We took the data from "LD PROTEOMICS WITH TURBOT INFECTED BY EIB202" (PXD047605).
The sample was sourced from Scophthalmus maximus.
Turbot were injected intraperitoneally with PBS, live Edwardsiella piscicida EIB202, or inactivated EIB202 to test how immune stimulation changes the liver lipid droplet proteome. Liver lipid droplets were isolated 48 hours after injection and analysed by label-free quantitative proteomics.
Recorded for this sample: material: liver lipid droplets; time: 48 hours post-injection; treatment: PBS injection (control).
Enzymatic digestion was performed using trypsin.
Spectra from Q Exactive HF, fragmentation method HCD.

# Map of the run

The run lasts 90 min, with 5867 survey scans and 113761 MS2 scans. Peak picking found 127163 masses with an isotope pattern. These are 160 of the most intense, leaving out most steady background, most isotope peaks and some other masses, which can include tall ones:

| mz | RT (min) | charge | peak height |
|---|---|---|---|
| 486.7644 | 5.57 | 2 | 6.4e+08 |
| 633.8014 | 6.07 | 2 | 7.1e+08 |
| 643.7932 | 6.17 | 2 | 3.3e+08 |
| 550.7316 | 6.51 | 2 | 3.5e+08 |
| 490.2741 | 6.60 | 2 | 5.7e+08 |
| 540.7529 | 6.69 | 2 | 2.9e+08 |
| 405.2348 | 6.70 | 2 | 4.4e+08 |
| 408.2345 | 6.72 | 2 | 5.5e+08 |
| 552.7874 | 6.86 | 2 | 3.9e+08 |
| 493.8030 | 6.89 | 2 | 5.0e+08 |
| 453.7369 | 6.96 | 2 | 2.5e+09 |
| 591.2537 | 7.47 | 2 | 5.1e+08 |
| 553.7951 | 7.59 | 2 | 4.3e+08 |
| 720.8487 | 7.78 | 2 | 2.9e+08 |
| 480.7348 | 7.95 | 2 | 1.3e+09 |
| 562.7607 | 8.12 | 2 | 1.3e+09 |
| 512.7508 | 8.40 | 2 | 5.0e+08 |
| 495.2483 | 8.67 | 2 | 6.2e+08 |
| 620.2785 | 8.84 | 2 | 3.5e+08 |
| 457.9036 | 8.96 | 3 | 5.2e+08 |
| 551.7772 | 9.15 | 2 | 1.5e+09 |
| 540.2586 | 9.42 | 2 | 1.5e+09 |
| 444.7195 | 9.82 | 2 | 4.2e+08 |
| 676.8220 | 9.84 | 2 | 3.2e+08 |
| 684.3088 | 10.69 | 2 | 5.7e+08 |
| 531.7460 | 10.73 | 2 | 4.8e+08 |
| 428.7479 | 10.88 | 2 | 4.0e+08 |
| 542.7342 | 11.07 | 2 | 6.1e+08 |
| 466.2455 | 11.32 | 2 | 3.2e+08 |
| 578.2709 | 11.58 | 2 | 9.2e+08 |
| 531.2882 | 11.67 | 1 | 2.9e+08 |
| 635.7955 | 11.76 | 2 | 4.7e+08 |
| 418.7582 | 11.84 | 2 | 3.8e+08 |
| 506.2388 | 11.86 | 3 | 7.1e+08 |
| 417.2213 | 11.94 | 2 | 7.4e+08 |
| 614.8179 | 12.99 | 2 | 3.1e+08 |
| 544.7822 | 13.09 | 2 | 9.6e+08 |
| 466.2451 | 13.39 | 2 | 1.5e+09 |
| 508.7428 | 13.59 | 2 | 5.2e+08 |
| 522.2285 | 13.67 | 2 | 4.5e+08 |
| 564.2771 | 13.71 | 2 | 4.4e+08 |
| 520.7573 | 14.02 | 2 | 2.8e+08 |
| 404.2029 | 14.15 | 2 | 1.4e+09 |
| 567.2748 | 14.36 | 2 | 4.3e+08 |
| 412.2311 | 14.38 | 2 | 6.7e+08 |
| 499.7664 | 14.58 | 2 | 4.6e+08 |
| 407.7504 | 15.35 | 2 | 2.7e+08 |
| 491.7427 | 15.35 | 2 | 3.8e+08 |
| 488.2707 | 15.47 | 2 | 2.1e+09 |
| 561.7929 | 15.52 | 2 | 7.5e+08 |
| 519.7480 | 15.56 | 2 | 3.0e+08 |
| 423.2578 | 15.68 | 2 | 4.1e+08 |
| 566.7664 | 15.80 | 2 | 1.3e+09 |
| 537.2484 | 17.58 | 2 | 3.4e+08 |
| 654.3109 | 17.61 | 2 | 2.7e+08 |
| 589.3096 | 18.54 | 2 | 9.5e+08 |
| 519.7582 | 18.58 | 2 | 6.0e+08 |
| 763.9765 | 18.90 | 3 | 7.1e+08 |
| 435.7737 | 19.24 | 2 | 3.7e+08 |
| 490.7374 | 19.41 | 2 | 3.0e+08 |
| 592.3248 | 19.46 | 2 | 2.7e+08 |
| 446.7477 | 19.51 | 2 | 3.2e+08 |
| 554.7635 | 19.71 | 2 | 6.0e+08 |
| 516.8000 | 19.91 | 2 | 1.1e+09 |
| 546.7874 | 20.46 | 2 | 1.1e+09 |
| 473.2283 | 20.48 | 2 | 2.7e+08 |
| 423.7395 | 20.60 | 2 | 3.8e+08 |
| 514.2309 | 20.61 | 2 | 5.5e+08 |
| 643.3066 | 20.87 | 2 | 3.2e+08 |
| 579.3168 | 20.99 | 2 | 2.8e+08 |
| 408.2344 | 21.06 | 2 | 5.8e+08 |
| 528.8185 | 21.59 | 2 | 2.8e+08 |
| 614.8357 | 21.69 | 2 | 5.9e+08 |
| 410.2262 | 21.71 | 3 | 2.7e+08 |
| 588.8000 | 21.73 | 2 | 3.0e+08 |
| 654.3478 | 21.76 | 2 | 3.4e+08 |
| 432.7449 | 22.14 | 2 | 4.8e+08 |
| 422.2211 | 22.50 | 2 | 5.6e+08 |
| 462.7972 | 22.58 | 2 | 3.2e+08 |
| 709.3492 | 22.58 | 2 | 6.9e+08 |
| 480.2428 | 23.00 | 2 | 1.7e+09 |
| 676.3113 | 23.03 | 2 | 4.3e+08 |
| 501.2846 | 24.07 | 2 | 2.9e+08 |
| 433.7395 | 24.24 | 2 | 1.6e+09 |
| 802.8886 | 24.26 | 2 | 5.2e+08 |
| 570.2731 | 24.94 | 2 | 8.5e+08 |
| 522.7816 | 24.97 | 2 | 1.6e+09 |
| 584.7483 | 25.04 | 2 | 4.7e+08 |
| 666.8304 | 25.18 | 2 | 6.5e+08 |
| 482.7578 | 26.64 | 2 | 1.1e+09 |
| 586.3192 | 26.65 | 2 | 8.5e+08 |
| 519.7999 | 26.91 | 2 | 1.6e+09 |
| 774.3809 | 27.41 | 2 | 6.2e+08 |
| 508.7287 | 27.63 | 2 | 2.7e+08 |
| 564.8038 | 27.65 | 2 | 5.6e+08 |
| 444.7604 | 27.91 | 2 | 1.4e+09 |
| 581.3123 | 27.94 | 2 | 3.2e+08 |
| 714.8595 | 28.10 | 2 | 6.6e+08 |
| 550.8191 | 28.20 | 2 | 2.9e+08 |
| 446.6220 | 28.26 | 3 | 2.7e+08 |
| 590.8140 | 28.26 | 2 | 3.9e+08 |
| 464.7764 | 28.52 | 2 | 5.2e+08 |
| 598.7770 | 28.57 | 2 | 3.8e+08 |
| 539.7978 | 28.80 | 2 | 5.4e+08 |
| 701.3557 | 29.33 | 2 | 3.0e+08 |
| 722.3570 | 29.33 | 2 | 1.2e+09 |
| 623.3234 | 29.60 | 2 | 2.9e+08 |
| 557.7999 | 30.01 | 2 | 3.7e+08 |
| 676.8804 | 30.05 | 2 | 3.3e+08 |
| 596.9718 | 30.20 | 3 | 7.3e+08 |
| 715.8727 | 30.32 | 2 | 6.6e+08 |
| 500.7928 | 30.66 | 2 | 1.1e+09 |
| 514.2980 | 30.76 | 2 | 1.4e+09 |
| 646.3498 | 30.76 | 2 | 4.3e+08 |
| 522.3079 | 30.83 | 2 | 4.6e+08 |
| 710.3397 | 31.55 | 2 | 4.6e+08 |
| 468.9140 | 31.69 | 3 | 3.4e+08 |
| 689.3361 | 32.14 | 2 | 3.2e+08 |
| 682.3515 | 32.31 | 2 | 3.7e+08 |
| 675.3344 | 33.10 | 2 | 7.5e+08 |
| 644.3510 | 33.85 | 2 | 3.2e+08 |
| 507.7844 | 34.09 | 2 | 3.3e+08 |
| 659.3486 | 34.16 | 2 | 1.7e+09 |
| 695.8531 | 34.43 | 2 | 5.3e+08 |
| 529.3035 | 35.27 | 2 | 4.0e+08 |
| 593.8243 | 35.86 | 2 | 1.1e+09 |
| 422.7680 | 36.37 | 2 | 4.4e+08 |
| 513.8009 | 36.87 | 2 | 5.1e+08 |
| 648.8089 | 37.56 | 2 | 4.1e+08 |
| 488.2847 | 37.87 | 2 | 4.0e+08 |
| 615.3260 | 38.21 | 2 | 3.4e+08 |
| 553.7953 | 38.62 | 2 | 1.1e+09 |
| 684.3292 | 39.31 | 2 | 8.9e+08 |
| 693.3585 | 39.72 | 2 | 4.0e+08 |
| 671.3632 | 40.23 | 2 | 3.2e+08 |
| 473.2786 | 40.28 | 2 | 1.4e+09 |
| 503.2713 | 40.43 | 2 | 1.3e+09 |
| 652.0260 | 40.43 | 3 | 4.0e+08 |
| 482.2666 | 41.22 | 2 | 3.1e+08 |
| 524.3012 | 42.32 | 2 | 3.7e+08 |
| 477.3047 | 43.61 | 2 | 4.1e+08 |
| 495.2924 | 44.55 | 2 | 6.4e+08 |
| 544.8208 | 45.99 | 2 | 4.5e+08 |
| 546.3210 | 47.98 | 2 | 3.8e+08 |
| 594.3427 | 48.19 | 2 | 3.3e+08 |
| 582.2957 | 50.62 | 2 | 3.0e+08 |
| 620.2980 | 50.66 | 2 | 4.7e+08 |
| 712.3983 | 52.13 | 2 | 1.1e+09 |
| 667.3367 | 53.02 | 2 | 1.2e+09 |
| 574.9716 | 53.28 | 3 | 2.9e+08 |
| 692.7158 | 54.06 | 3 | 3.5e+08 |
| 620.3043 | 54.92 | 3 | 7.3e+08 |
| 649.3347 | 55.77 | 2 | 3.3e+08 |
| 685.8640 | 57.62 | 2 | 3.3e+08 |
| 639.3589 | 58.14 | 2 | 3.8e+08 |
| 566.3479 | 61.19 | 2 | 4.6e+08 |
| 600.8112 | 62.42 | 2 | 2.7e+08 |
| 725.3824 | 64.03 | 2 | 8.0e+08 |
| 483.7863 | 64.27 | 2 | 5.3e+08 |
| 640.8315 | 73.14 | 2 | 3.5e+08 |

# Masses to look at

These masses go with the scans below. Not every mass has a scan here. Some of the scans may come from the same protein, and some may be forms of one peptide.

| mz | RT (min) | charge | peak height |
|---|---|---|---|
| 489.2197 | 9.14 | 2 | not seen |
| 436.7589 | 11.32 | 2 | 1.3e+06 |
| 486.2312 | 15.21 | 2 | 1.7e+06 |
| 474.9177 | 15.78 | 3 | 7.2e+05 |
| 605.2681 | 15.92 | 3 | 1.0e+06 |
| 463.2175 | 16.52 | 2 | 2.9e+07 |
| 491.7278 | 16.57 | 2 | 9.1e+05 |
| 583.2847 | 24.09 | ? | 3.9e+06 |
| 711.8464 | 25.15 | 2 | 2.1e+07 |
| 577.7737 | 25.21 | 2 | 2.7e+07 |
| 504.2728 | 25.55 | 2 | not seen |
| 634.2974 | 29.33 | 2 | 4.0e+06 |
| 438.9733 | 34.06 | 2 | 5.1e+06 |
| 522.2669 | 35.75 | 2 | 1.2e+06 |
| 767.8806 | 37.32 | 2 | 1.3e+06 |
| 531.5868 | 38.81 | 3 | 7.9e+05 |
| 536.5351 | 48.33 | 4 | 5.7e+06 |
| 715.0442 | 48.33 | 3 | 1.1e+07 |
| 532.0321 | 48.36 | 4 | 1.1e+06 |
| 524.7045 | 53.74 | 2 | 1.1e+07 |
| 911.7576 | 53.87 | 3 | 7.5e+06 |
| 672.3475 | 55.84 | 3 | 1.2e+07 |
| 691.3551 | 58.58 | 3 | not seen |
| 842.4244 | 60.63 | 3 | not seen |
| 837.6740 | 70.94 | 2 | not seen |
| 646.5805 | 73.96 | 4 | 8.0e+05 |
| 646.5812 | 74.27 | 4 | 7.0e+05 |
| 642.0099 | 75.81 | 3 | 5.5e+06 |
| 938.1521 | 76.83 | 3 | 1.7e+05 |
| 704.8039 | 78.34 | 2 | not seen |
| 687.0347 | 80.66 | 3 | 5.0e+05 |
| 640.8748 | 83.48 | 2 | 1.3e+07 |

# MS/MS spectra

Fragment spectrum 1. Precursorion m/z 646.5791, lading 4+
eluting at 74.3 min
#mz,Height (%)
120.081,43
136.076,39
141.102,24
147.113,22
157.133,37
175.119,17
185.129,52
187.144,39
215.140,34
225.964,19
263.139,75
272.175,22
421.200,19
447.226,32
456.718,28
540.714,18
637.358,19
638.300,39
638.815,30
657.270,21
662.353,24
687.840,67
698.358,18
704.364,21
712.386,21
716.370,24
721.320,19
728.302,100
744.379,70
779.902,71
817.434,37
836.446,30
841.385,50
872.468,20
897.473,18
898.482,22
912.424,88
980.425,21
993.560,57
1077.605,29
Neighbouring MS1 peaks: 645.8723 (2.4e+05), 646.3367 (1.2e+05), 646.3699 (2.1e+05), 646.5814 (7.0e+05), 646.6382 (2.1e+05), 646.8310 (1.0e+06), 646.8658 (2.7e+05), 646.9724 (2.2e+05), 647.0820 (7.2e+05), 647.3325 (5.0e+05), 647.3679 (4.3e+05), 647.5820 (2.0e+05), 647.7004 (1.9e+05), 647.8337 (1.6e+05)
Peak assignments: 728.30 [b7]; 912.42 [b9]; 263.14 [y2]; 779.90 [y14++]; 744.38 [y13++]; 687.84 [y12++]; 185.13 [int(AI)]; 841.39 [b8]; 120.08 [Imm-F]; 638.30 [y11++]; 157.13 [int(AI-CO)]; 447.23 [y4]; 836.45 [y15++]; 456.72 [b9++]; 662.35 [y6]; 898.48 [y8]; 657.27 [b6]; 712.39 [y13-CH4SO++]; 421.20 [b8++]
Best hit: SEHTMAAIALALVEM[+15.9949]THVSKPSPF
Confidence: almost certain, 99%

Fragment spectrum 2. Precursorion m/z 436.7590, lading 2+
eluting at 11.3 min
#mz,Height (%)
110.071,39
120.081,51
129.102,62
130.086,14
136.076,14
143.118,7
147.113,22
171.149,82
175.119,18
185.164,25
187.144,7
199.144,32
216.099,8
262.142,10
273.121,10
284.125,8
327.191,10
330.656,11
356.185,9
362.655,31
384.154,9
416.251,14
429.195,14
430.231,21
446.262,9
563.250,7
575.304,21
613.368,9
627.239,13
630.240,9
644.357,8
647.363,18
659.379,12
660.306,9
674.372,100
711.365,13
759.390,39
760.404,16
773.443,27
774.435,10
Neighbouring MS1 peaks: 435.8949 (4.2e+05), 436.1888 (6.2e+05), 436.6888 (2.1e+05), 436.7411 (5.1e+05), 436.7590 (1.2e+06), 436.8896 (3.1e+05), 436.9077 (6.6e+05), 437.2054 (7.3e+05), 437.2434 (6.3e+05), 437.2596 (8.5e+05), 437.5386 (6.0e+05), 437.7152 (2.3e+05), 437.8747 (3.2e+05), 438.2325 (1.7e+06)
Peak assignments: 674.37 [y6]; 171.15 [a2]; 129.10 [y1-H2O]; 199.14 [b2]; 773.44 [y7]; 147.11 [y1]; 575.30 [y5]; 130.09 [y1-NH3]; 446.26 [y4]
Best hit: VVVEEAVK
Confidence: almost certain, 99%

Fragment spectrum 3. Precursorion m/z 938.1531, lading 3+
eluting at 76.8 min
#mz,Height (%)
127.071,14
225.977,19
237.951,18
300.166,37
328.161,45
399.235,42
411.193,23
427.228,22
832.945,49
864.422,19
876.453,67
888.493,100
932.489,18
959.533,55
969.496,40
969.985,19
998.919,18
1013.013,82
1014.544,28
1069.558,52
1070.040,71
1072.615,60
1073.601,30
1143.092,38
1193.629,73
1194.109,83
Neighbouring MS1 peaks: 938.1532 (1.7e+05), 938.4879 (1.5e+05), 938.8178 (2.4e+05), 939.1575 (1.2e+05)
Peak assignments: 888.49 [y8]; 1013.01 [y19++]; 1193.63 [y22++]; 876.45 [y17++]; 1072.62 [y10]; 959.53 [y9]; 1069.56 [y20++]; 832.95 [y16++]; 328.16 [b5]; 399.24 [a6]; 969.50 [y18++]; 1143.09 [y21++]; 300.17 [a5]; 427.23 [b6]; 932.49 [precursor-NH3+++]
Best hit: VGGGGVTFLSWSPDGSHVLAPTPSALFR
Confidence: highly likely, 90%

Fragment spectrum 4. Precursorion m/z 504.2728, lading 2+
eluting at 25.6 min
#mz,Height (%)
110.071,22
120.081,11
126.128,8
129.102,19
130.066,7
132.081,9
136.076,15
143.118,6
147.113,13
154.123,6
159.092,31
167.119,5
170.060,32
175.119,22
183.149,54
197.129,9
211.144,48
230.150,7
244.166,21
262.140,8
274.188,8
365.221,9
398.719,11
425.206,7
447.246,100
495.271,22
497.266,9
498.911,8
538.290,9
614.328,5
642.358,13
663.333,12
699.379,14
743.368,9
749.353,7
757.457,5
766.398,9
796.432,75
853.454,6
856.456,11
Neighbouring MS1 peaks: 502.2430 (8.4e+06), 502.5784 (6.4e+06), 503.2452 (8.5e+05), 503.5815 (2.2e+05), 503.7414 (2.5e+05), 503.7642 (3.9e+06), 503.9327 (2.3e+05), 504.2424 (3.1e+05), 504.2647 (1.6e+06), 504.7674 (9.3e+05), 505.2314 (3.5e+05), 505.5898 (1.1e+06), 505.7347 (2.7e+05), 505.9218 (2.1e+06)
Peak assignments: 495.27 [precursor-H2O++]; 129.10 [y1-H2O]; 136.08 [Imm-Y]; 147.11 [y1]; 766.40 [y6]; 538.29 [y4]; 262.14 [y2]; 425.21 [y3]
Best hit: QLEVLYDK
Confidence: highly likely, 90%

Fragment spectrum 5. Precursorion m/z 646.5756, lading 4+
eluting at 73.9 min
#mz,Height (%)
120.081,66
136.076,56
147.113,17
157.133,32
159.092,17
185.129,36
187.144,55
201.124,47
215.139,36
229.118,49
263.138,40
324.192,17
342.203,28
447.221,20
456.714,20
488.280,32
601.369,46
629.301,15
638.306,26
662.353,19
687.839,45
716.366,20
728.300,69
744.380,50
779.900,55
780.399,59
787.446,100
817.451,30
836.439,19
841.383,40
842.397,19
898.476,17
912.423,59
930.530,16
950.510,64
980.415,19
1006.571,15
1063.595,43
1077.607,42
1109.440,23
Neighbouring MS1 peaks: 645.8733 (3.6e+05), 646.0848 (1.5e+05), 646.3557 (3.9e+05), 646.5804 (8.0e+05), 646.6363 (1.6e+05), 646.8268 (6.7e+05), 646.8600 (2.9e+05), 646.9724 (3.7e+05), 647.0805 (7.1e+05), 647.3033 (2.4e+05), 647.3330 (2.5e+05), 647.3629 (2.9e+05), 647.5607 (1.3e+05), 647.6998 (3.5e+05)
Same precursor as scan 1 and at about the same time. Recurring here: scan 1's y4, y6, y8, y11++, y12++, y13++, y14++ and y15++.
Peak assignments: 728.30 [b7]; 120.08 [Imm-F]; 780.40 [y14++ isotope]; 912.42 [b9]; 779.90 [y14++]; 744.38 [y13++]; 687.84 [y12++]; 841.38 [b8]; 263.14 [y2]; 342.20 [int(LVE)]; 638.31 [y11++]; 456.71 [b9++]; 447.22 [y4]; 662.35 [y6]; 836.44 [y15++]; 898.48 [y8]; 324.19 [int(LVE-H2O)]; 629.30 [y11-H2O++]
Best hit: SEHTMAAIALALVEM[+15.9949]THVSKPSPF
Confidence: highly likely, 90%

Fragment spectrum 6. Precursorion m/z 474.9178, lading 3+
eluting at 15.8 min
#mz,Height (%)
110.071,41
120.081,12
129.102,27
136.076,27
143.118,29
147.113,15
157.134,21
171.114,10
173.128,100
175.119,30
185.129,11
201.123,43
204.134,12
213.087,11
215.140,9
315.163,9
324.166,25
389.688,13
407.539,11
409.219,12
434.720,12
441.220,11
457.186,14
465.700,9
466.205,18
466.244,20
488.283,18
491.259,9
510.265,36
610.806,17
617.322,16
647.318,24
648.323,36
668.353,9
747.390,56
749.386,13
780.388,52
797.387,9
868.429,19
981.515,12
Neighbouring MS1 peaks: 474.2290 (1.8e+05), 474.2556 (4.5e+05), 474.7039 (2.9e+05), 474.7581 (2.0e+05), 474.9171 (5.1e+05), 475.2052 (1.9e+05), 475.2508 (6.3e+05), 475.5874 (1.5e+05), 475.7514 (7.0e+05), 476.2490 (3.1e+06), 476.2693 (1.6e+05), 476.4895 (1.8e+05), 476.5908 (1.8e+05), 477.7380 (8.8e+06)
Peak assignments: 110.07 [Imm-H]; 175.12 [y1]; 157.13 [a2]; 868.43 [y7]; 610.81 [y10-H2O++]; 434.72 [y7++]; 981.52 [y8]; 185.13 [b2]; 441.22 [y3]; 668.35 [y5]; 797.39 [y6]; 491.26 [y8++]
Best hit: LAQEIAENIHER
Confidence: almost certain, 99%

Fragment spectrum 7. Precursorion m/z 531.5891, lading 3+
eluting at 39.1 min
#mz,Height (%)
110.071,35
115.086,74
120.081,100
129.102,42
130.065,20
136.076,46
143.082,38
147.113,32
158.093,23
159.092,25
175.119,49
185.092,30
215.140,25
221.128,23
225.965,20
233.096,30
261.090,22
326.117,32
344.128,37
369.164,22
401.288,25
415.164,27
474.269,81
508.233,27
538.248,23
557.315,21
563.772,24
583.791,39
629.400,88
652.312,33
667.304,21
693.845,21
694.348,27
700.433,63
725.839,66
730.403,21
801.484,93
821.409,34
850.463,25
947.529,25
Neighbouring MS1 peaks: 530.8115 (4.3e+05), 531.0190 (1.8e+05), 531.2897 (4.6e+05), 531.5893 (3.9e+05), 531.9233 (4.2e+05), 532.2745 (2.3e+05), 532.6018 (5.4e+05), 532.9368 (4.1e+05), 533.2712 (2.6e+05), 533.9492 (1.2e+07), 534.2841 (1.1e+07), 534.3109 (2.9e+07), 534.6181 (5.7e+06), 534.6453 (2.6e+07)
Peak assignments: 120.08 [Imm-F]; 115.09 [a2]; 725.84 [y11++]; 175.12 [y1]; 143.08 [b2]; 110.07 [Imm-H]; 652.31 [y10++]; 508.23 [y3]; 694.35 [y11-CH4SO++ isotope]; 159.09 [Imm-W]; 538.25 [y8++]; 158.09 [y1-NH3]; 557.32 [y4-CH4SO]; 693.85 [y11-CH4SO++]
Best hit: AAFLDHSETLWM[+15.9949]R
Confidence: highly likely, 90%
Another precursor seems to contribute: EMTAVELIR [z=2] - 261.09 [b2]; 401.29 [y3]; 629.40 [y5]; 700.43 [y6]; 801.48 [y7]

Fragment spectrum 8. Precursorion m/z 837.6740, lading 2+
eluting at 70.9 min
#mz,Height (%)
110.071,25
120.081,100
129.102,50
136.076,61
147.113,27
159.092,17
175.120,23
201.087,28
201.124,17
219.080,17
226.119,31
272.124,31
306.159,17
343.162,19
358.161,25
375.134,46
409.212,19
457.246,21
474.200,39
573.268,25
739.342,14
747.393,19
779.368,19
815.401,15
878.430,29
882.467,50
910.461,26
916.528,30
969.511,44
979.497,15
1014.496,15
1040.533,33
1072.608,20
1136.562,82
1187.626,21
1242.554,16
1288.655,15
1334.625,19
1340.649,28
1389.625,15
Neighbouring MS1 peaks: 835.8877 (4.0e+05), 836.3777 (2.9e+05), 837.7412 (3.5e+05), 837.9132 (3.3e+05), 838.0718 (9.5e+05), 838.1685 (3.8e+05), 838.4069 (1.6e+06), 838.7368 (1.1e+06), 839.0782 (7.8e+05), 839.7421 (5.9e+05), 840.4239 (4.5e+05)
Peak assignments: -
Best hit: unassigned

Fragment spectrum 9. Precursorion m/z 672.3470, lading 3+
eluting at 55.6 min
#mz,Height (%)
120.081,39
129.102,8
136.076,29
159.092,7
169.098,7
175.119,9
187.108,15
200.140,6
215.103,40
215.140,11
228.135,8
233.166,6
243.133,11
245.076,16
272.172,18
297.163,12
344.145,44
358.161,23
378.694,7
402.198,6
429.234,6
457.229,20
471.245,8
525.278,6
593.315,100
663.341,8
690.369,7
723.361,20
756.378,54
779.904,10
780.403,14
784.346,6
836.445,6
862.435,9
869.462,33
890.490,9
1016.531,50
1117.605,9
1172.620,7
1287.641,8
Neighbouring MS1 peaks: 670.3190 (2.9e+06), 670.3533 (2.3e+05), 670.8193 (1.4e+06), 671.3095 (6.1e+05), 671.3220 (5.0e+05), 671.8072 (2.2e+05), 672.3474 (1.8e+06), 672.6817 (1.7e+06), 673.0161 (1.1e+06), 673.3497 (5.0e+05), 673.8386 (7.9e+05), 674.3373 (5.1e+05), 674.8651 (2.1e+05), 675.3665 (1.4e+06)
Peak assignments: 593.32 [y5]; 756.38 [y6]; 1016.53 [y8]; 344.15 [b3]; 215.10 [b2]; 120.08 [Imm-F]; 869.46 [y7]; 136.08 [Imm-Y]; 358.16 [int(DEL)]; 457.23 [b4]; 723.36 [y13++]; 272.17 [y2]; 245.08 [int(DE)]; 187.11 [a2]; 780.40 [y14++ isotope]; 297.16 [y5++]; 215.14 [int(EL-CO)]; 243.13 [int(EL)]; 779.90 [y14++]; 175.12 [y1]; 1287.64 [y11]; 471.25 [int(DELL)]; 1172.62 [y10]; 378.69 [y6++]; 836.45 [y15++]; 429.23 [a4]
Best hit: VDELLGTDGVFLYPSHPR
Confidence: almost certain, 99%

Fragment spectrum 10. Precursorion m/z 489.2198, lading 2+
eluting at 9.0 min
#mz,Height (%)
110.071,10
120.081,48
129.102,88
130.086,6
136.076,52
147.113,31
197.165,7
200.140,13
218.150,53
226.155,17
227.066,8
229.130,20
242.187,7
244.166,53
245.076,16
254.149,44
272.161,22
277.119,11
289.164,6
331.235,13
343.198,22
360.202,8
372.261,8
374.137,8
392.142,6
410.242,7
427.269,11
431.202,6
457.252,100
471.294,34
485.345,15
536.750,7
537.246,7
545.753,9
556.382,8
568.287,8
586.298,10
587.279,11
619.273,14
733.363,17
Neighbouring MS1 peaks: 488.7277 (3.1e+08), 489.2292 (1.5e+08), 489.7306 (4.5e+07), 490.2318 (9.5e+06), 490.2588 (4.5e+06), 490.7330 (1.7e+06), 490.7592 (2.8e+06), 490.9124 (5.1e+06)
Peak assignments: 457.25 [y5]; 120.08 [Imm-F]; 229.13 [y5++]; 733.36 [y7]; 245.08 [b2]; 586.30 [y6]; 374.14 [b3-H2O]; 568.29 [y6-H2O]; 360.20 [y4]; 227.07 [b2-H2O]; 289.16 [y3]; 392.14 [b3]
Best hit: EDFEPAGGR
Confidence: almost certain, 99%
Another precursor seems to contribute: KINAM[+15.9949]YDHTM[+15.9949]YALKPK [z=4] - 147.11 [y1]; 242.19 [b2]; 244.17 [y2]; 372.26 [y3]; 427.27 [b4]; 485.35 [y4]; 556.38 [y5]

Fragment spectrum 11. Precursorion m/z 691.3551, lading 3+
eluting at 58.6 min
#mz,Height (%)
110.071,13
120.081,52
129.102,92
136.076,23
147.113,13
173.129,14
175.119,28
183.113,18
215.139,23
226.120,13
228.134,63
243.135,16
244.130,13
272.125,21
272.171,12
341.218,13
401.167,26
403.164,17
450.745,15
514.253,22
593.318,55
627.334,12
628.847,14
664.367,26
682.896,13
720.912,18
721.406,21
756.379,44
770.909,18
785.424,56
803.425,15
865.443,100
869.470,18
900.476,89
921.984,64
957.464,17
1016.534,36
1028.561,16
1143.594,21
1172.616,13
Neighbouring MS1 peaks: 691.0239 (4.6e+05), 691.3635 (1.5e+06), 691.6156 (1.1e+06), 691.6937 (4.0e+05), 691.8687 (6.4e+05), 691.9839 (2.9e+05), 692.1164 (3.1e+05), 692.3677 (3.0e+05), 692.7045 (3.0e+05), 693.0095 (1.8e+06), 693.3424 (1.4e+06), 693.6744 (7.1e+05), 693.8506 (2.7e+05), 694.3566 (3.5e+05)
Relative to scan 9, this peptide measures about 57.02 Da heavier. Shared peaks include scan 9's y1, y2, y5, y6, y7, y8 and y10. Moved by the same mass: scan 9's b2 to 272.13, b3 to 401.17, b4 to 514.25.
Peak assignments: 129.10 [a1]; 593.32 [y5]; 120.08 [Imm-F]; 756.38 [y6]; 1016.53 [y8]; 175.12 [y1]; 401.17 [b3]; 215.14 [int(EL-CO)]; 136.08 [Imm-Y]; 514.25 [b4]; 272.13 [b2]; 869.47 [y7]; 770.91 [y14-H2O++]; 957.46 [b9]; 243.14 [int(EL)]; 244.13 [a2]; 110.07 [Imm-H]; 1172.62 [y10]; 272.17 [y2]; 627.33 [b5]
Best hit: [+57.0215]-VDELLGTDGVFLYPSHPR
Confidence: more likely than not, 70%

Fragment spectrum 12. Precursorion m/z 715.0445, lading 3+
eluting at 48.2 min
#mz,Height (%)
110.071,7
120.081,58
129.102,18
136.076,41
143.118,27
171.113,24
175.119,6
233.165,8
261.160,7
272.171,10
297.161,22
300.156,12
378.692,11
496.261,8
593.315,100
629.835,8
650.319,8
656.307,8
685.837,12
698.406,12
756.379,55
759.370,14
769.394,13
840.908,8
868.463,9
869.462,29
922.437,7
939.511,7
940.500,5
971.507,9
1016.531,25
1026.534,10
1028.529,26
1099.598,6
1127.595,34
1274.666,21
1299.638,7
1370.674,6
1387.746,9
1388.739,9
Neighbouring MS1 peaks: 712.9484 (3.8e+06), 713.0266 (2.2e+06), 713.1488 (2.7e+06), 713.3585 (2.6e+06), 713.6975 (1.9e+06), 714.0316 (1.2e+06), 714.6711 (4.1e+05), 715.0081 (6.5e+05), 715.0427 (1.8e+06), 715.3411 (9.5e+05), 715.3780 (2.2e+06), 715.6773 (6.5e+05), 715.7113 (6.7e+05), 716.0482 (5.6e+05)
Relative to scan 9, the neutral mass is about 128.09 Da heavier. The peaks in common include that scan's y1, y2, y5, y5++, y6, y6++, y7 and y8.
Peak assignments: 593.32 [y5]; 120.08 [Imm-F]; 756.38 [y6]; 136.08 [Imm-Y]; 1127.60 [b11]; 869.46 [y7]; 1028.53 [b10]; 1016.53 [y8]; 297.16 [y5++]; 1274.67 [b12]; 698.41 [b6]; 378.69 [y6++]; 272.17 [y2]; 1388.74 [b13 isotope]; 1387.75 [b13]; 971.51 [b9]; 233.17 [int(FL-CO)]; 496.26 [y4]; 261.16 [int(FL)]; 110.07 [Imm-H]; 175.12 [y1]; 1370.67 [y12-H2O]; 1099.60 [a11]
Best hit: KVDELLGTDGVFLYPSHPR
Confidence: almost certain, 99%
Another precursor seems to contribute: AVEYYFASDASAVIEHTNR [z=3] - 171.11 [b2]; 300.16 [b3]; 656.31 [y5]; 769.39 [y6]; 868.46 [y7]; 1026.53 [y9]

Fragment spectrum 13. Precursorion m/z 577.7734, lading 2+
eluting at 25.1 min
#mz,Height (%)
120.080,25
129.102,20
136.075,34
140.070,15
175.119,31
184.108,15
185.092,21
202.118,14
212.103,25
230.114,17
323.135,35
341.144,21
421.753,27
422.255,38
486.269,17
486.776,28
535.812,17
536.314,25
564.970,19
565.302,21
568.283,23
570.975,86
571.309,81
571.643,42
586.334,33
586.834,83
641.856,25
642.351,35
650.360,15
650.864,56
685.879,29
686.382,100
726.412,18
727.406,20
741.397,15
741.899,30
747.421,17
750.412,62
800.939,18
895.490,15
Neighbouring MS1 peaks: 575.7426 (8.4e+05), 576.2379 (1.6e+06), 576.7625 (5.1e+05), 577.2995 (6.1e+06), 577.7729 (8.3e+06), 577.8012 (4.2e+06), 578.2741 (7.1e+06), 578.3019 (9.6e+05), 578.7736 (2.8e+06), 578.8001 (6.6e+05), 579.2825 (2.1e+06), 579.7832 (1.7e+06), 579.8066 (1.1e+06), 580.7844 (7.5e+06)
Peak assignments: -
Best hit: no reliable match

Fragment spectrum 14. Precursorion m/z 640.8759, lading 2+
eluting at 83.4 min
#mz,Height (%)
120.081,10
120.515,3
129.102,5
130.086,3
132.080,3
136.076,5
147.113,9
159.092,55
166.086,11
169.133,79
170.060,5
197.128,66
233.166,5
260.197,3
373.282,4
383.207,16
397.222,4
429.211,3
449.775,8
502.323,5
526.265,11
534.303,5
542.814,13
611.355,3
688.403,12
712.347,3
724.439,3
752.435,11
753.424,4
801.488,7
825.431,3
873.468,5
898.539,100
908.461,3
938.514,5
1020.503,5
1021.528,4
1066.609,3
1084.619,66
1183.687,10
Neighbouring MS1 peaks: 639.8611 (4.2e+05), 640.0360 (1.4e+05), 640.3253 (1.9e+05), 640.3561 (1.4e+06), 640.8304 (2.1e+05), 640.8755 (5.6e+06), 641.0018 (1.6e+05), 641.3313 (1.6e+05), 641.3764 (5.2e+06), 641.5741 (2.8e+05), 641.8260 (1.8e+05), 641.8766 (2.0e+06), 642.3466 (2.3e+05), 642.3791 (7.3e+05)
Peak assignments: 898.54 [y7]; 169.13 [a2]; 197.13 [b2]; 1084.62 [y8]; 159.09 [Imm-W]; 383.21 [b3]; 542.81 [y8++]; 688.40 [y5]; 526.27 [int(PLWE)]; 752.44 [int(PLWELL)]; 1183.69 [y9]; 147.11 [y1]; 449.78 [y7++]; 801.49 [y6]; 129.10 [y1-H2O]; 534.30 [y8-NH3++]; 502.32 [y4]; 373.28 [y3]; 397.22 [int(WPL)]; 908.46 [b7]; 260.20 [y2]; 130.09 [y1-NH3]; 1066.61 [y8-H2O]; 429.21 [int(LWE)]
Best hit: PVWPLWELLK
Confidence: almost certain, 99%

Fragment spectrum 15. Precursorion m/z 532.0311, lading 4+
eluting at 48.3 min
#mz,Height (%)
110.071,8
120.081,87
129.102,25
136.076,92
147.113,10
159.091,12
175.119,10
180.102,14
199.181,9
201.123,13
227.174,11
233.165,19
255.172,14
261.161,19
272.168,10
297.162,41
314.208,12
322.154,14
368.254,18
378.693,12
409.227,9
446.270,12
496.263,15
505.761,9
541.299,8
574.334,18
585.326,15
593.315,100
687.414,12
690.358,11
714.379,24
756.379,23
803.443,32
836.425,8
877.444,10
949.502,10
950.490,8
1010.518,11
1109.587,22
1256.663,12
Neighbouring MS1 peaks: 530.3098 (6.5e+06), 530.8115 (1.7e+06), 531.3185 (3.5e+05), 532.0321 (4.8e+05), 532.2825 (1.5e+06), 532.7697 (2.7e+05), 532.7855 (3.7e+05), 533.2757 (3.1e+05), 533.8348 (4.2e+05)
Against scan 12, this peptide measures about 18.02 Da lighter. Shared peaks include that scan's y1, y2, y4, y5, y5++, y6 and y6++. Shifted by that mass: scan 12's b10 to 1010.52, b11 to 1109.59, b12 to 1256.66.
Peak assignments: 593.32 [y5]; 136.08 [Imm-Y]; 120.08 [Imm-F]; 297.16 [y5++]; 756.38 [y6]; 1109.59 [b11]; 233.17 [int(FL-CO)]; 261.16 [int(FL)]; 585.33 [b5]; 496.26 [y4]; 1256.66 [b12]; 378.69 [y6++]; 1010.52 [b10]; 227.17 [int(LL)]; 272.17 [y2]; 175.12 [y1]; 199.18 [int(LL-CO)]; 409.23 [y3]; 505.76 [b10++]; 110.07 [Imm-H]
Best hit: KVDELLGT[-18.0106]DGVFLYPSHPR
Confidence: about even, 55%
Not ruled out: KVDELLGTD[-18.0106]GVFLYPSHPR, less likely, 30%

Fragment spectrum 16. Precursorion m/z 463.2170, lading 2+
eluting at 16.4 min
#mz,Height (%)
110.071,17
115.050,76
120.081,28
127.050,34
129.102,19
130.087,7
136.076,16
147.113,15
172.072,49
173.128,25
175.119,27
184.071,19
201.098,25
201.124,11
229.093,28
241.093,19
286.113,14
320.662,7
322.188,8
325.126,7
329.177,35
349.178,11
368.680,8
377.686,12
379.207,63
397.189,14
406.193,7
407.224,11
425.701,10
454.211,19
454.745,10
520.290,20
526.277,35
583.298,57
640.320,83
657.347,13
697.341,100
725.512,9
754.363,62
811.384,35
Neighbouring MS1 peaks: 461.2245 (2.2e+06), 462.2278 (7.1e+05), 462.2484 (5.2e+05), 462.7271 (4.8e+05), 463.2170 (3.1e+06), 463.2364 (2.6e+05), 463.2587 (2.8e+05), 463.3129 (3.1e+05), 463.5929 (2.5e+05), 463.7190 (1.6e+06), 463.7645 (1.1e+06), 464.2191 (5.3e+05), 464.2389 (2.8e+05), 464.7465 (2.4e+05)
Peak assignments: 697.34 [y7]; 640.32 [y6]; 115.05 [b2]; 379.21 [y3]; 754.36 [y8]; 583.30 [y5]; 172.07 [b3]; 526.28 [y4]; 811.38 [y9]; 120.08 [Imm-F]; 229.09 [b4]; 175.12 [y1]; 201.10 [a4]; 454.21 [precursor-H2O++]; 286.11 [b5]; 377.69 [y8++]; 349.18 [y7++]; 322.19 [y2]; 320.66 [y6++]; 406.19 [y9++]; 325.13 [b6-H2O]
Best hit: GGGGGGGFGFR
Confidence: almost certain, 99%

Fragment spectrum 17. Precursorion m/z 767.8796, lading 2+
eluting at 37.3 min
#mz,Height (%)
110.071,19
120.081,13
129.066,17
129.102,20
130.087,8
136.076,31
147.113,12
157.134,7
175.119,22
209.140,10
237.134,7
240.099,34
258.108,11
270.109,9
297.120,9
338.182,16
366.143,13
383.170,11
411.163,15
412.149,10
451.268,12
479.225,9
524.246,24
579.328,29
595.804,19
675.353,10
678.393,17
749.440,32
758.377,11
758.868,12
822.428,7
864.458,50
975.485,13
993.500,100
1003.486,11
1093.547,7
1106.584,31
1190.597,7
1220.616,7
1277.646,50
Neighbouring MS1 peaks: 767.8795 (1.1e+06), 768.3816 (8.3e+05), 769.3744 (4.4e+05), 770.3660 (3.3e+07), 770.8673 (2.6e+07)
Peak assignments: 993.50 [y8]; 864.46 [y7]; 1277.65 [y11]; 240.10 [b2-H2O]; 136.08 [Imm-Y]; 1106.58 [y9]; 579.33 [y4]; 524.25 [b5-H2O]; 175.12 [y1]; 678.39 [y5]; 338.18 [y2]; 411.16 [b4-H2O]; 975.49 [y8-H2O]; 758.87 [precursor-H2O++]; 451.27 [y3]; 258.11 [b2]; 412.15 [b4-NH3]; 297.12 [b3-H2O]
Best hit: EQGNIEDAVQLYR
Confidence: almost certain, 99%

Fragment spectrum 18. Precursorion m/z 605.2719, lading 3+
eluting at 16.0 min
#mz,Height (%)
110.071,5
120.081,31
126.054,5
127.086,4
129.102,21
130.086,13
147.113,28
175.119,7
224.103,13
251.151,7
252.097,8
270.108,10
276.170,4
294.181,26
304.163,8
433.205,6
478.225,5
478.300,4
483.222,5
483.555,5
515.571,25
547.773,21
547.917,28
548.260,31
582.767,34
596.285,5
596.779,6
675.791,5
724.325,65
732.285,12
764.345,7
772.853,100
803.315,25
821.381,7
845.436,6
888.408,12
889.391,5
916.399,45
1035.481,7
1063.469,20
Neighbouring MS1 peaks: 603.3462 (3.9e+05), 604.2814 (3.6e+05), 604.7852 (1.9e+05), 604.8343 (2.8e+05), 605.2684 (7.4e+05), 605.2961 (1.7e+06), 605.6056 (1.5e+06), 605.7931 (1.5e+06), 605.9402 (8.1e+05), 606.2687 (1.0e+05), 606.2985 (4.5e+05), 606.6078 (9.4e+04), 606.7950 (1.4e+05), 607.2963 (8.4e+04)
Peak assignments: 772.85 [y13++]; 724.33 [y12++]; 582.77 [y9++]; 120.08 [Imm-F]; 515.57 [y13+++]; 270.11 [b3]; 252.10 [b3-H2O]; 304.16 [y2]; 764.35 [y13-NH3++]; 821.38 [y14++]; 175.12 [y1]; 433.21 [y3]
Best hit: DGPPPADFREPSDEER
Confidence: almost certain, 99%
Another precursor seems to contribute: DRDESEALFK [z=2] - 147.11 [y1]; 294.18 [y2]; 478.30 [y4]; 732.29 [b6]; 803.32 [b7]; 916.40 [b8]; 1063.47 [b9]

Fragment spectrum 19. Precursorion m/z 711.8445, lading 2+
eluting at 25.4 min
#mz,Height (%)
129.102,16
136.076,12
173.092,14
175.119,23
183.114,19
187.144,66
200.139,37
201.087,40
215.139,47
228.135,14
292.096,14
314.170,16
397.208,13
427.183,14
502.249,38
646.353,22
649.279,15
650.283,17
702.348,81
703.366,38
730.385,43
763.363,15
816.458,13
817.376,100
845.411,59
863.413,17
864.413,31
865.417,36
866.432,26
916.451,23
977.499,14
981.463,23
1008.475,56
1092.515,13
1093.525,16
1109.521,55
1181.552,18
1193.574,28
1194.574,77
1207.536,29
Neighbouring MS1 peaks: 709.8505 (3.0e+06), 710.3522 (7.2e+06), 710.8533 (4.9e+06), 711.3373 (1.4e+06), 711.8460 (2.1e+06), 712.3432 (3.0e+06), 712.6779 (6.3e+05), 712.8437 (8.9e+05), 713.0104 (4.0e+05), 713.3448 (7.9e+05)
Peak assignments: 845.41 [y8]; 1008.48 [y9]; 1109.52 [y10]; 730.39 [y7]; 201.09 [b2]; 175.12 [y1]; 314.17 [b3]; 173.09 [a2]; 397.21 [b4-H2O]; 136.08 [Imm-Y]
Best hit: EALTYDGAQLGER
Confidence: almost certain, 99%

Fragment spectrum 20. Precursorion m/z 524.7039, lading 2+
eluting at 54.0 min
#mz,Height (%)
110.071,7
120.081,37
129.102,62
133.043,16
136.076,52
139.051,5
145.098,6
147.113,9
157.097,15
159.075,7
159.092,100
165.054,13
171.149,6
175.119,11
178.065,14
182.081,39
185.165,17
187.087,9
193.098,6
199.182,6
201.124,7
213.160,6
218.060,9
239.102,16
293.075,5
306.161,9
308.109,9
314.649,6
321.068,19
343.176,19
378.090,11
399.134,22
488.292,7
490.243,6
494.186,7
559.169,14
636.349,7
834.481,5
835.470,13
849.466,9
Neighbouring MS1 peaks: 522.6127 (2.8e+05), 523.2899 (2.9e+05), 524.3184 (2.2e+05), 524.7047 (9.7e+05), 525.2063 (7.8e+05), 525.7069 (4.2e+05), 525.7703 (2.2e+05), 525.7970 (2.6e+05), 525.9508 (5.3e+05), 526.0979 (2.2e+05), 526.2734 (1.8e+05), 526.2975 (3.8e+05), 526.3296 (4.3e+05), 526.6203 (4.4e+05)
Peak assignments: -
Best hit: unassigned

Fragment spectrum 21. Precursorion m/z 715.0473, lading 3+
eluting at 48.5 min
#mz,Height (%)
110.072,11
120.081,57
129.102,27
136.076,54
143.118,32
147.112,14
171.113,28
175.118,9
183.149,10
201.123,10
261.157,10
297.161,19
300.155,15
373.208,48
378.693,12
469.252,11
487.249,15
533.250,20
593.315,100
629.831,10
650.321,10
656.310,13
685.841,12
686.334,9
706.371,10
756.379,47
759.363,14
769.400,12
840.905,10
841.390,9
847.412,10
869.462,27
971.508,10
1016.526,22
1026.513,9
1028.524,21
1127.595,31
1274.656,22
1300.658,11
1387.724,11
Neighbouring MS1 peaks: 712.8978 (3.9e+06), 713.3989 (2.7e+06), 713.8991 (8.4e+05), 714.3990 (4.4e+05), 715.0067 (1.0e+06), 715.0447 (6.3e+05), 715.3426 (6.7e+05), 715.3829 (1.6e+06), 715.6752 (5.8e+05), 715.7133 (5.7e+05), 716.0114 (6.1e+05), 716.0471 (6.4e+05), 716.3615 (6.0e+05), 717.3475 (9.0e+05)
The same precursor as scan 12 and at about the same time. Shared peaks include that scan's b12, y1, y5, y5++, y6, y6++, y7 and y8.
Peak assignments: 593.32 [y5]; 120.08 [Imm-F]; 136.08 [Imm-Y]; 756.38 [y6]; 143.12 [int(LG-CO)]; 1127.60 [b11]; 171.11 [int(LG)]; 869.46 [y7]; 1016.53 [y8]; 1274.66 [b12]; 1028.52 [b10]; 297.16 [y5++]; 378.69 [y6++]; 685.84 [y12-H2O++]; 110.07 [Imm-H]; 971.51 [b9]; 261.16 [int(FL)]; 175.12 [y1]; 686.33 [y12-NH3++]
Best hit: KVDELLGTDGVFLYPSHPR
Confidence: highly likely, 90%

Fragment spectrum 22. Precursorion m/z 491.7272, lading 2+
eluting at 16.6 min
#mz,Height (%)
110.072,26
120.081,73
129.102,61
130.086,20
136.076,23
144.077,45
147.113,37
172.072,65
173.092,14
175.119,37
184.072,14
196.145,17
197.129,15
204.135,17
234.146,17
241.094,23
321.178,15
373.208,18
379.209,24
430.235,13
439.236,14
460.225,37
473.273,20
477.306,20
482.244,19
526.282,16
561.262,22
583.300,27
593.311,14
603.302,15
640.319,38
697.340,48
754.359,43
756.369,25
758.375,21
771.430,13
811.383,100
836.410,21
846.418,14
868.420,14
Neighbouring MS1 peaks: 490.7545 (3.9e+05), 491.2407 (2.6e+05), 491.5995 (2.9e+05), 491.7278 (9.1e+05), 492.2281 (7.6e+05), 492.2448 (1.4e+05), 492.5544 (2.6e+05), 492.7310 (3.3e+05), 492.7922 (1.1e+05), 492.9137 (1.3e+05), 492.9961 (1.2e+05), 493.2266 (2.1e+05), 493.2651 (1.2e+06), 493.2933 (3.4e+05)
Relative to scan 16, the neutral mass is about 57.02 Da heavier. The peaks in common include scan 16's y1, y3, y4, y5, y6, y7, y8 and y9. Moved by the same mass: that scan's b2 to 172.07.
Peak assignments: 811.38 [y9]; 120.08 [Imm-F]; 172.07 [b2]; 697.34 [y7]; 144.08 [a2]; 754.36 [y8]; 640.32 [y6]; 175.12 [y1]; 583.30 [y5]; 379.21 [y3]; 526.28 [y4]
Best hit: [+57.0215]-GGGGGGGFGFR
Confidence: more likely than not, 70%

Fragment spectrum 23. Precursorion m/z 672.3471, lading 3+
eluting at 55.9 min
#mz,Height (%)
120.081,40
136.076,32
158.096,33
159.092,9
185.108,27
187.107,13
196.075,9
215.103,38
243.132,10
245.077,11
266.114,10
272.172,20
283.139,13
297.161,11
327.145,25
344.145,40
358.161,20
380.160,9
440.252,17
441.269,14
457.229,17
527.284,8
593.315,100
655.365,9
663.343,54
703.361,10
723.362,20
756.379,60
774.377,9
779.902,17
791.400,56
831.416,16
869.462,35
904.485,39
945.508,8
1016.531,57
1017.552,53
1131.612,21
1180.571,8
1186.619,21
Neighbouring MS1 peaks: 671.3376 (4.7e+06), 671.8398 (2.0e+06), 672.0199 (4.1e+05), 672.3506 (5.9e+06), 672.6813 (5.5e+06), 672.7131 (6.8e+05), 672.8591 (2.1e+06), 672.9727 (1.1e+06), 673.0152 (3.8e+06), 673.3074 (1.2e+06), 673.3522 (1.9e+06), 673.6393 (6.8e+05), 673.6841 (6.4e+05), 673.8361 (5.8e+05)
The same precursor as scan 9 and at about the same time. The peaks in common include scan 9's y2, y5, y5++, y6, y7, y8, y13++ and y14++.
Peak assignments: 593.32 [y5]; 756.38 [y6]; 1016.53 [y8]; 344.15 [b3]; 120.08 [Imm-F]; 215.10 [b2]; 869.46 [y7]; 136.08 [Imm-Y]; 723.36 [y13++]; 358.16 [int(DEL)]; 272.17 [y2]; 457.23 [b4]; 779.90 [y14++]; 187.11 [a2]; 245.08 [int(DE)]; 297.16 [y5++]; 243.13 [int(EL)]
Best hit: VDELLGTDGVFLYPSHPR
Confidence: almost certain, 99%

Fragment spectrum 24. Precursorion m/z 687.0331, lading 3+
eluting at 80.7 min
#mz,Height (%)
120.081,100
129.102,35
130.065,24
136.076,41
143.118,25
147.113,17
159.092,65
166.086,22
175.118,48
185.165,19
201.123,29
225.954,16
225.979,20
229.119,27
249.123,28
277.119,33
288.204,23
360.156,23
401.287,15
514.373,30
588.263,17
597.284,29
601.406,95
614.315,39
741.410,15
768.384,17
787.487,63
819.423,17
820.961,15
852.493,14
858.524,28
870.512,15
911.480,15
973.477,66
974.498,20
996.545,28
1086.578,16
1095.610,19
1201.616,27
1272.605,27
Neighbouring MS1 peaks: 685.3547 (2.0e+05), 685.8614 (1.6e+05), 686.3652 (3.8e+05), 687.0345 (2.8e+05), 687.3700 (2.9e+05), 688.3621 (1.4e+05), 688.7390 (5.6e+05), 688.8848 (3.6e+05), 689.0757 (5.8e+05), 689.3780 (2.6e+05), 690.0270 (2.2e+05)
Peak assignments: 120.08 [Imm-F]; 601.41 [y5]; 973.48 [b8]; 159.09 [Imm-W]; 787.49 [y6]; 175.12 [y1]; 614.32 [b5]; 514.37 [y4]; 597.28 [b5-NH3]; 201.12 [int(SI)]; 858.52 [y7]; 1272.61 [b11]; 229.12 [int(DL)]; 360.16 [int(PFD)]; 288.20 [y2]; 401.29 [y3]
Best hit: KLEENPFDLDAWSILIR
Confidence: almost certain, 99%

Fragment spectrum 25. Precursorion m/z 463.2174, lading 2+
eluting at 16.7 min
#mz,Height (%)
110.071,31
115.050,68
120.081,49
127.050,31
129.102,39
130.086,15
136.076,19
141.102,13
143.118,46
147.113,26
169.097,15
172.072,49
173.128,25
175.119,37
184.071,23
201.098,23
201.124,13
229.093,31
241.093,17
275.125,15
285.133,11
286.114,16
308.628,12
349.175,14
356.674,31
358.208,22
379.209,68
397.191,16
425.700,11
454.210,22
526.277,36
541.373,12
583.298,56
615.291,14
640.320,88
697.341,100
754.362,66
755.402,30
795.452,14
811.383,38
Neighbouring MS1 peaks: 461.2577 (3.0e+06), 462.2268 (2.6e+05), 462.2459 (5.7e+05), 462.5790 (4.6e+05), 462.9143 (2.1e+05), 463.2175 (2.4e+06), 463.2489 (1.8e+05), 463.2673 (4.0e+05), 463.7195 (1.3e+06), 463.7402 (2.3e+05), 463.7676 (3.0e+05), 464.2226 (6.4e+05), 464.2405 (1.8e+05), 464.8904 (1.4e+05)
Same precursor as scan 16 and at about the same time. Shared peaks include scan 16's y3, y4, y5, y6, y7, y7++, y8 and y9.
Peak assignments: 697.34 [y7]; 640.32 [y6]; 115.05 [b2]; 379.21 [y3]; 754.36 [y8]; 583.30 [y5]; 120.08 [Imm-F]; 172.07 [b3]; 811.38 [y9]; 175.12 [y1]; 526.28 [y4]; 229.09 [b4]; 201.10 [a4]; 454.21 [precursor-H2O++]; 286.11 [b5]; 349.18 [y7++]
Best hit: GGGGGGGFGFR
Confidence: almost certain, 99%

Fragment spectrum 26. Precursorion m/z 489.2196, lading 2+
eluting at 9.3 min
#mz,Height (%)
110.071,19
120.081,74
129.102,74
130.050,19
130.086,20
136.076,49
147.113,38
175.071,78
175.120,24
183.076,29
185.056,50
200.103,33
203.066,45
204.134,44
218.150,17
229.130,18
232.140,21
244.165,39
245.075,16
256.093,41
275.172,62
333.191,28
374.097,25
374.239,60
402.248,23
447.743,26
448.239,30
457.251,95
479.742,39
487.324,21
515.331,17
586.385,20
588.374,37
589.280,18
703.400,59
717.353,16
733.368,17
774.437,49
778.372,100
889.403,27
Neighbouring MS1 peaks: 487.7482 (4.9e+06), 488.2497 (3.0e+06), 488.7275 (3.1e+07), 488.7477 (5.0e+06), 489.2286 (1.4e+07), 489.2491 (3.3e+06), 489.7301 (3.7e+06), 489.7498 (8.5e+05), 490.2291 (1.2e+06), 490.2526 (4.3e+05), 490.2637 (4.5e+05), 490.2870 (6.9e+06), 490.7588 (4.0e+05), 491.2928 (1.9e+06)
The same precursor as scan 10 and at about the same time. Shared peaks include scan 10's b2, y5, y5++ and y7.
Peak assignments: 457.25 [y5]; 120.08 [Imm-F]; 175.12 [y1]; 232.14 [y2]; 229.13 [y5++]; 733.37 [y7]; 245.08 [b2]
Best hit: EDFEPAGGR
Confidence: almost certain, 98%

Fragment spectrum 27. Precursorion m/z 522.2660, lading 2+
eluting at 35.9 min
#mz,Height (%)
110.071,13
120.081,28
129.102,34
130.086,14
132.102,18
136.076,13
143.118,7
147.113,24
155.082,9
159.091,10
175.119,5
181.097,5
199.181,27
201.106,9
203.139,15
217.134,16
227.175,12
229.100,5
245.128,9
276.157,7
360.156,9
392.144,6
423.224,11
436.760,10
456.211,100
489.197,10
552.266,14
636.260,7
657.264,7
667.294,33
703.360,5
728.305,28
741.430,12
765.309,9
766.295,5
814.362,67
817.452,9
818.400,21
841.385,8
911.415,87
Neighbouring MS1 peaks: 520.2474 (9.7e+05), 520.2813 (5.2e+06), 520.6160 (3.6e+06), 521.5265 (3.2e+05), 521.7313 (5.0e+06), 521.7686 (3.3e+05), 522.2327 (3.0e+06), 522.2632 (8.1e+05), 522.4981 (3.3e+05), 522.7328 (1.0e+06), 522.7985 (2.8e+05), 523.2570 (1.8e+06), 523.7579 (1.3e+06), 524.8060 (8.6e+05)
Against scan 1, the neutral mass is about 1539.77 Da lighter. Shared peaks include that scan's b6, b7 and b8.
Peak assignments: 728.31 [b7]; 132.10 [y1]; 203.14 [y2]; 110.07 [Imm-H]; 841.39 [b8]; 657.26 [b6]
Best hit: SEHTMAAIAL
Confidence: more likely than not, 75%

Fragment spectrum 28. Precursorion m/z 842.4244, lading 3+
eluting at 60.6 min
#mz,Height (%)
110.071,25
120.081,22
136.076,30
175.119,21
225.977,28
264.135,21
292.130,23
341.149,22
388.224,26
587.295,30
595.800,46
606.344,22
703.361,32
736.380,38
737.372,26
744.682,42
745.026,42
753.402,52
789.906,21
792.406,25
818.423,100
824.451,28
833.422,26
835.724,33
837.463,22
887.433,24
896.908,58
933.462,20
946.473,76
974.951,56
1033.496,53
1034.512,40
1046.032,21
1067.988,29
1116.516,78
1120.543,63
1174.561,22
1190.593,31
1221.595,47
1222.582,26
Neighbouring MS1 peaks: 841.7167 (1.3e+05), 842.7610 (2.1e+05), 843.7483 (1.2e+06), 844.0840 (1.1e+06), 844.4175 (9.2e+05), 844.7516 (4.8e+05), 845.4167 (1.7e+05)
Peak assignments: -
Best hit: unassigned

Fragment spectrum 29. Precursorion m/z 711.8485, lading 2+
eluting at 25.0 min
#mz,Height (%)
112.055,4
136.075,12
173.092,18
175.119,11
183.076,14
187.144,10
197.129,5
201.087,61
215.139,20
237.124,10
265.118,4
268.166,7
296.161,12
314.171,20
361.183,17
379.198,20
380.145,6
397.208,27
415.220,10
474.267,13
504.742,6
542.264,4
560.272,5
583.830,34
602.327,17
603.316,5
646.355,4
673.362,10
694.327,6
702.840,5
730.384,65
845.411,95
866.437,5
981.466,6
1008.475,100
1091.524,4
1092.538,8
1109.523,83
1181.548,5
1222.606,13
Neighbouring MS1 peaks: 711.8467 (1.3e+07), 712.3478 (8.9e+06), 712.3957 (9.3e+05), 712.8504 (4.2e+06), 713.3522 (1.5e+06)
Same precursor as scan 19 and at about the same time. Shared peaks include that scan's b2, b3, y1, y7, y8, y9 and y10.
Peak assignments: 1008.48 [y9]; 845.41 [y8]; 1109.52 [y10]; 730.38 [y7]; 201.09 [b2]; 397.21 [b4-H2O]; 215.14 [int(LT)]; 314.17 [b3]; 173.09 [a2]; 361.18 [y3]; 602.33 [y5]; 183.08 [b2-H2O]; 1222.61 [y11]; 474.27 [y4]; 296.16 [b3-H2O]; 136.08 [Imm-Y]; 175.12 [y1]; 237.12 [int(TY-CO)]; 187.14 [int(LT-CO)]; 673.36 [y6]; 415.22 [b4]; 504.74 [y9++]; 380.15 [int(TYD)]; 197.13 [int(LT-H2O)]; 560.27 [b5-H2O]; 702.84 [precursor-H2O++]; 265.12 [int(TY)]
Best hit: EALTYDGAQLGER
Confidence: almost certain, 99%
Another precursor seems to contribute: ELAEDGYSGVEVR [z=2] - 646.36 [y6]; 866.44 [y8]; 981.47 [y9]; 1181.55 [y11]

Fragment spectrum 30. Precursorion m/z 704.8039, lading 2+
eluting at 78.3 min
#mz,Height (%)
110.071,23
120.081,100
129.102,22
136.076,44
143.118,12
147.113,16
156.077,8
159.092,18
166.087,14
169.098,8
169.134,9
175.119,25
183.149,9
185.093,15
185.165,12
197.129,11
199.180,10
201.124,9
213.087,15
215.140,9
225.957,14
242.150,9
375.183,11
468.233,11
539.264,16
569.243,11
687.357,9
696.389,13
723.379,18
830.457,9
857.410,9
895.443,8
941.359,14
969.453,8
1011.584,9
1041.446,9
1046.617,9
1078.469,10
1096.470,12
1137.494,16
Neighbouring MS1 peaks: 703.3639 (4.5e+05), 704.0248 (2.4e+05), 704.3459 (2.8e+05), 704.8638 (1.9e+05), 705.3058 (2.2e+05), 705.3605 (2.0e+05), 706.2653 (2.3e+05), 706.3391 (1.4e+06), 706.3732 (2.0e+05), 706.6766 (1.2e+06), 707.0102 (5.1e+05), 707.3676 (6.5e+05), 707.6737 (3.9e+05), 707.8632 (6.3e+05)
Peak assignments: -
Best hit: unassigned

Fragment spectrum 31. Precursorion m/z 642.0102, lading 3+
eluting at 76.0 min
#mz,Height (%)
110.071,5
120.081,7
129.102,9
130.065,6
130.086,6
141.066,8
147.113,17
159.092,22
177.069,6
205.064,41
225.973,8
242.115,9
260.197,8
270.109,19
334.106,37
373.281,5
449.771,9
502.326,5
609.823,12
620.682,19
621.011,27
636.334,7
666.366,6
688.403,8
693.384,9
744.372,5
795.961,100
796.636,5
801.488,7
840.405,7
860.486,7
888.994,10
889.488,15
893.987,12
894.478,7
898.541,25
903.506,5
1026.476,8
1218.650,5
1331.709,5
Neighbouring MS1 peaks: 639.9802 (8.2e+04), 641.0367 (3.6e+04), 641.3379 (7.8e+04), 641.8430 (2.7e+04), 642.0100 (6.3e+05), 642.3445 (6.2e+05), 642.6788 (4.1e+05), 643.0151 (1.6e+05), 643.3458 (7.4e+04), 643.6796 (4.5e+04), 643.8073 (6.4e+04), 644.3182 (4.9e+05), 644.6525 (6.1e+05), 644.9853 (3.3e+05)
Against scan 14, the neutral mass is about 643.27 Da heavier. The peaks in common include scan 14's y1, y2, y3, y4, y5, y6, y7 and y7++. Shifted by that mass: that scan's b2 to 840.41 (b8 here), b3 to 1026.48 (b9 here).
Peak assignments: 795.96 [y13++]; 205.06 [b2]; 334.11 [b3]; 621.01 [precursor-CH4SO+++ isotope]; 898.54 [y7]; 159.09 [Imm-W]; 620.68 [precursor-CH4SO+++]; 270.11 [b3-CH4SO]; 147.11 [y1]; 889.49 [y15++ isotope]; 888.99 [y15++]; 129.10 [y1-H2O]; 449.77 [y7++]; 693.38 [int(PGRPVW)]; 1026.48 [b9]; 260.20 [y2]; 688.40 [y5]; 141.07 [b2-CH4SO]; 801.49 [y6]; 840.41 [b8]; 860.49 [y14++]; 636.33 [precursor-NH3+++]; 130.09 [y1-NH3]; 177.07 [a2]; 502.33 [y4]; 373.28 [y3]
Best hit: M[+15.9949]GEPGRPVWPLWELLK
Confidence: almost certain, 99%

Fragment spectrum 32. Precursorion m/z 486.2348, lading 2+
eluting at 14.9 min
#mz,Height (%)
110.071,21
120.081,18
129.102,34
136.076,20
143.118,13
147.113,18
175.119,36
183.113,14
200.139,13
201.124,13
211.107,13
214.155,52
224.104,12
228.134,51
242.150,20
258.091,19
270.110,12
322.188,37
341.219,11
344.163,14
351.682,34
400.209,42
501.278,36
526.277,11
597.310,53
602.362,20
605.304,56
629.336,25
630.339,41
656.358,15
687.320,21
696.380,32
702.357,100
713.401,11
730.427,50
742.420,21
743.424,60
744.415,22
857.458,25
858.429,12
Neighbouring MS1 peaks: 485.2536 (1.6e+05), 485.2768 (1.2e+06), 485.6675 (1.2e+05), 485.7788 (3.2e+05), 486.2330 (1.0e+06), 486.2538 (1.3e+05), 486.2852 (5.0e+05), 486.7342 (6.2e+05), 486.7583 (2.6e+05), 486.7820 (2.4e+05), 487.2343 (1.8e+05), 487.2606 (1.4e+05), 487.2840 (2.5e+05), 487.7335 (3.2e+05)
Against scan 18, the neutral mass is about 842.34 Da lighter. The peaks in common include scan 18's b3 and y1. Shifted by that mass, divided by the ion's charge: scan 18's y13++ to 351.68 (y6++ here), y14++ to 400.21 (y7++ here).
Peak assignments: 702.36 [y6]; 605.30 [y5]; 400.21 [y7++]; 322.19 [y2]; 175.12 [y1]; 351.68 [y6++]; 120.08 [Imm-F]; 270.11 [b3]
Best hit: DGPPPADFR
Confidence: highly likely, 85%
Another precursor seems to contribute: LNLQTAGPR [z=2] - 228.13 [b2]; 341.22 [b3]; 501.28 [y5]; 629.34 [y6]; 742.42 [y7]

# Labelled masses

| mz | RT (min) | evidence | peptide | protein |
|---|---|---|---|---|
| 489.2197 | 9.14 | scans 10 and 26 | EDFEPAGGR | eif4h |
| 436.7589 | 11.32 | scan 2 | VVVEEAVK | Uncharacterized protein (A0A6A4SWP6) |
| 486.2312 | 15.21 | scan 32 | DGPPPADFR | eif4h |
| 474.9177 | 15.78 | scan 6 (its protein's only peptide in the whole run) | LAQEIAENIHER | STX8 (rests on one peptide) |
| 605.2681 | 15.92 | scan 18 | DGPPPADFREPSDEER | eif4h |
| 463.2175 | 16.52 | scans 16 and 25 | GGGGGGGFGFR | eif4h |
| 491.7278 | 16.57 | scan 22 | [+57.0215]-GGGGGGGFGFR (uncertain) | eif4h, if the peptide is right |
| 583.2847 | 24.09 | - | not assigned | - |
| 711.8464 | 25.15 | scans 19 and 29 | EALTYDGAQLGER | eif4h |
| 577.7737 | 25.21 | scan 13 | not assigned | - |
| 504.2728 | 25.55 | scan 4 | QLEVLYDK | Uncharacterized protein (A0A6A4SWP6) |
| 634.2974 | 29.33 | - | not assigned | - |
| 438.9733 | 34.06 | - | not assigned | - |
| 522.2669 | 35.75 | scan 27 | SEHTMAAIAL (uncertain) | faah2b, if the peptide is right |
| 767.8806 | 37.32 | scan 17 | EQGNIEDAVQLYR | UDP-N-acetylglucosamine--peptide N-acetylglucosaminyltransferase 110 kDa subunit (A0A8D3BMR5) |
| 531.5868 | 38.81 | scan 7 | AAFLDHSETLWM[+15.9949]R | aaas |
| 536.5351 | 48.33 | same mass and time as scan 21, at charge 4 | KVDELLGTDGVFLYPSHPR | faah2b |
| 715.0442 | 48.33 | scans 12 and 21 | KVDELLGTDGVFLYPSHPR | faah2b |
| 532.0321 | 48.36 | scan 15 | KVDELLGT[-18.0106]DGVFLYPSHPR (site uncertain) | faah2b |
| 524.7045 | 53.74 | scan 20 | not assigned | - |
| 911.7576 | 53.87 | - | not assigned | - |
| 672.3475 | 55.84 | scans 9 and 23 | VDELLGTDGVFLYPSHPR | faah2b |
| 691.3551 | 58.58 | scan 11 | [+57.0215]-VDELLGTDGVFLYPSHPR (uncertain) | faah2b, if the peptide is right |
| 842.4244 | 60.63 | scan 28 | not assigned | - |
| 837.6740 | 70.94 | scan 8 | not assigned | - |
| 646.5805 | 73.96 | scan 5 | SEHTMAAIALALVEM[+15.9949]THVSKPSPF | faah2b |
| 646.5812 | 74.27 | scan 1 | SEHTMAAIALALVEM[+15.9949]THVSKPSPF | faah2b |
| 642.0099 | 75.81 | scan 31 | M[+15.9949]GEPGRPVWPLWELLK | faah2b |
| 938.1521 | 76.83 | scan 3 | VGGGGVTFLSWSPDGSHVLAPTPSALFR | aaas |
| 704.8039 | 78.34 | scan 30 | not assigned | - |
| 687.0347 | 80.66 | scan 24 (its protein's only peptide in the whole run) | KLEENPFDLDAWSILIR | CSTF3 (rests on one peptide) |
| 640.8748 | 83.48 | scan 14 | PVWPLWELLK | faah2b |

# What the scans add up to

- Scans 1, 5, 9, 12, 14, 15, 21, 23 and 31: 5 peptides of Fatty acid amide hydrolase 2b (faah2b, A0A8D3A3L4). These scans cover residues 382-397, 403-426 and 437-455 of its 531 residues. Scans 11 and 27 may belong here too.
- Scans 2 and 4: 2 peptides of Uncharacterized protein (F2P81_012250, A0A6A4SWP6). These scans cover residues 175-182 and 262-269 of its 396 residues.
- Scans 3 and 7: 2 peptides of Achalasia, adrenocortical insufficiency, alacrimia (aaas, A0A8D2ZVI8). These scans cover residues 63-75 and 281-308 of its 520 residues.
- Scans 10, 16, 18, 19, 25, 26, 29 and 32: 5 peptides of RRM domain-containing protein (eif4h, A0A8D3DVU5). These scans cover residues 119-131, 146-156, 180-188 and 242-257 of its 294 residues. Scan 22 may belong here too.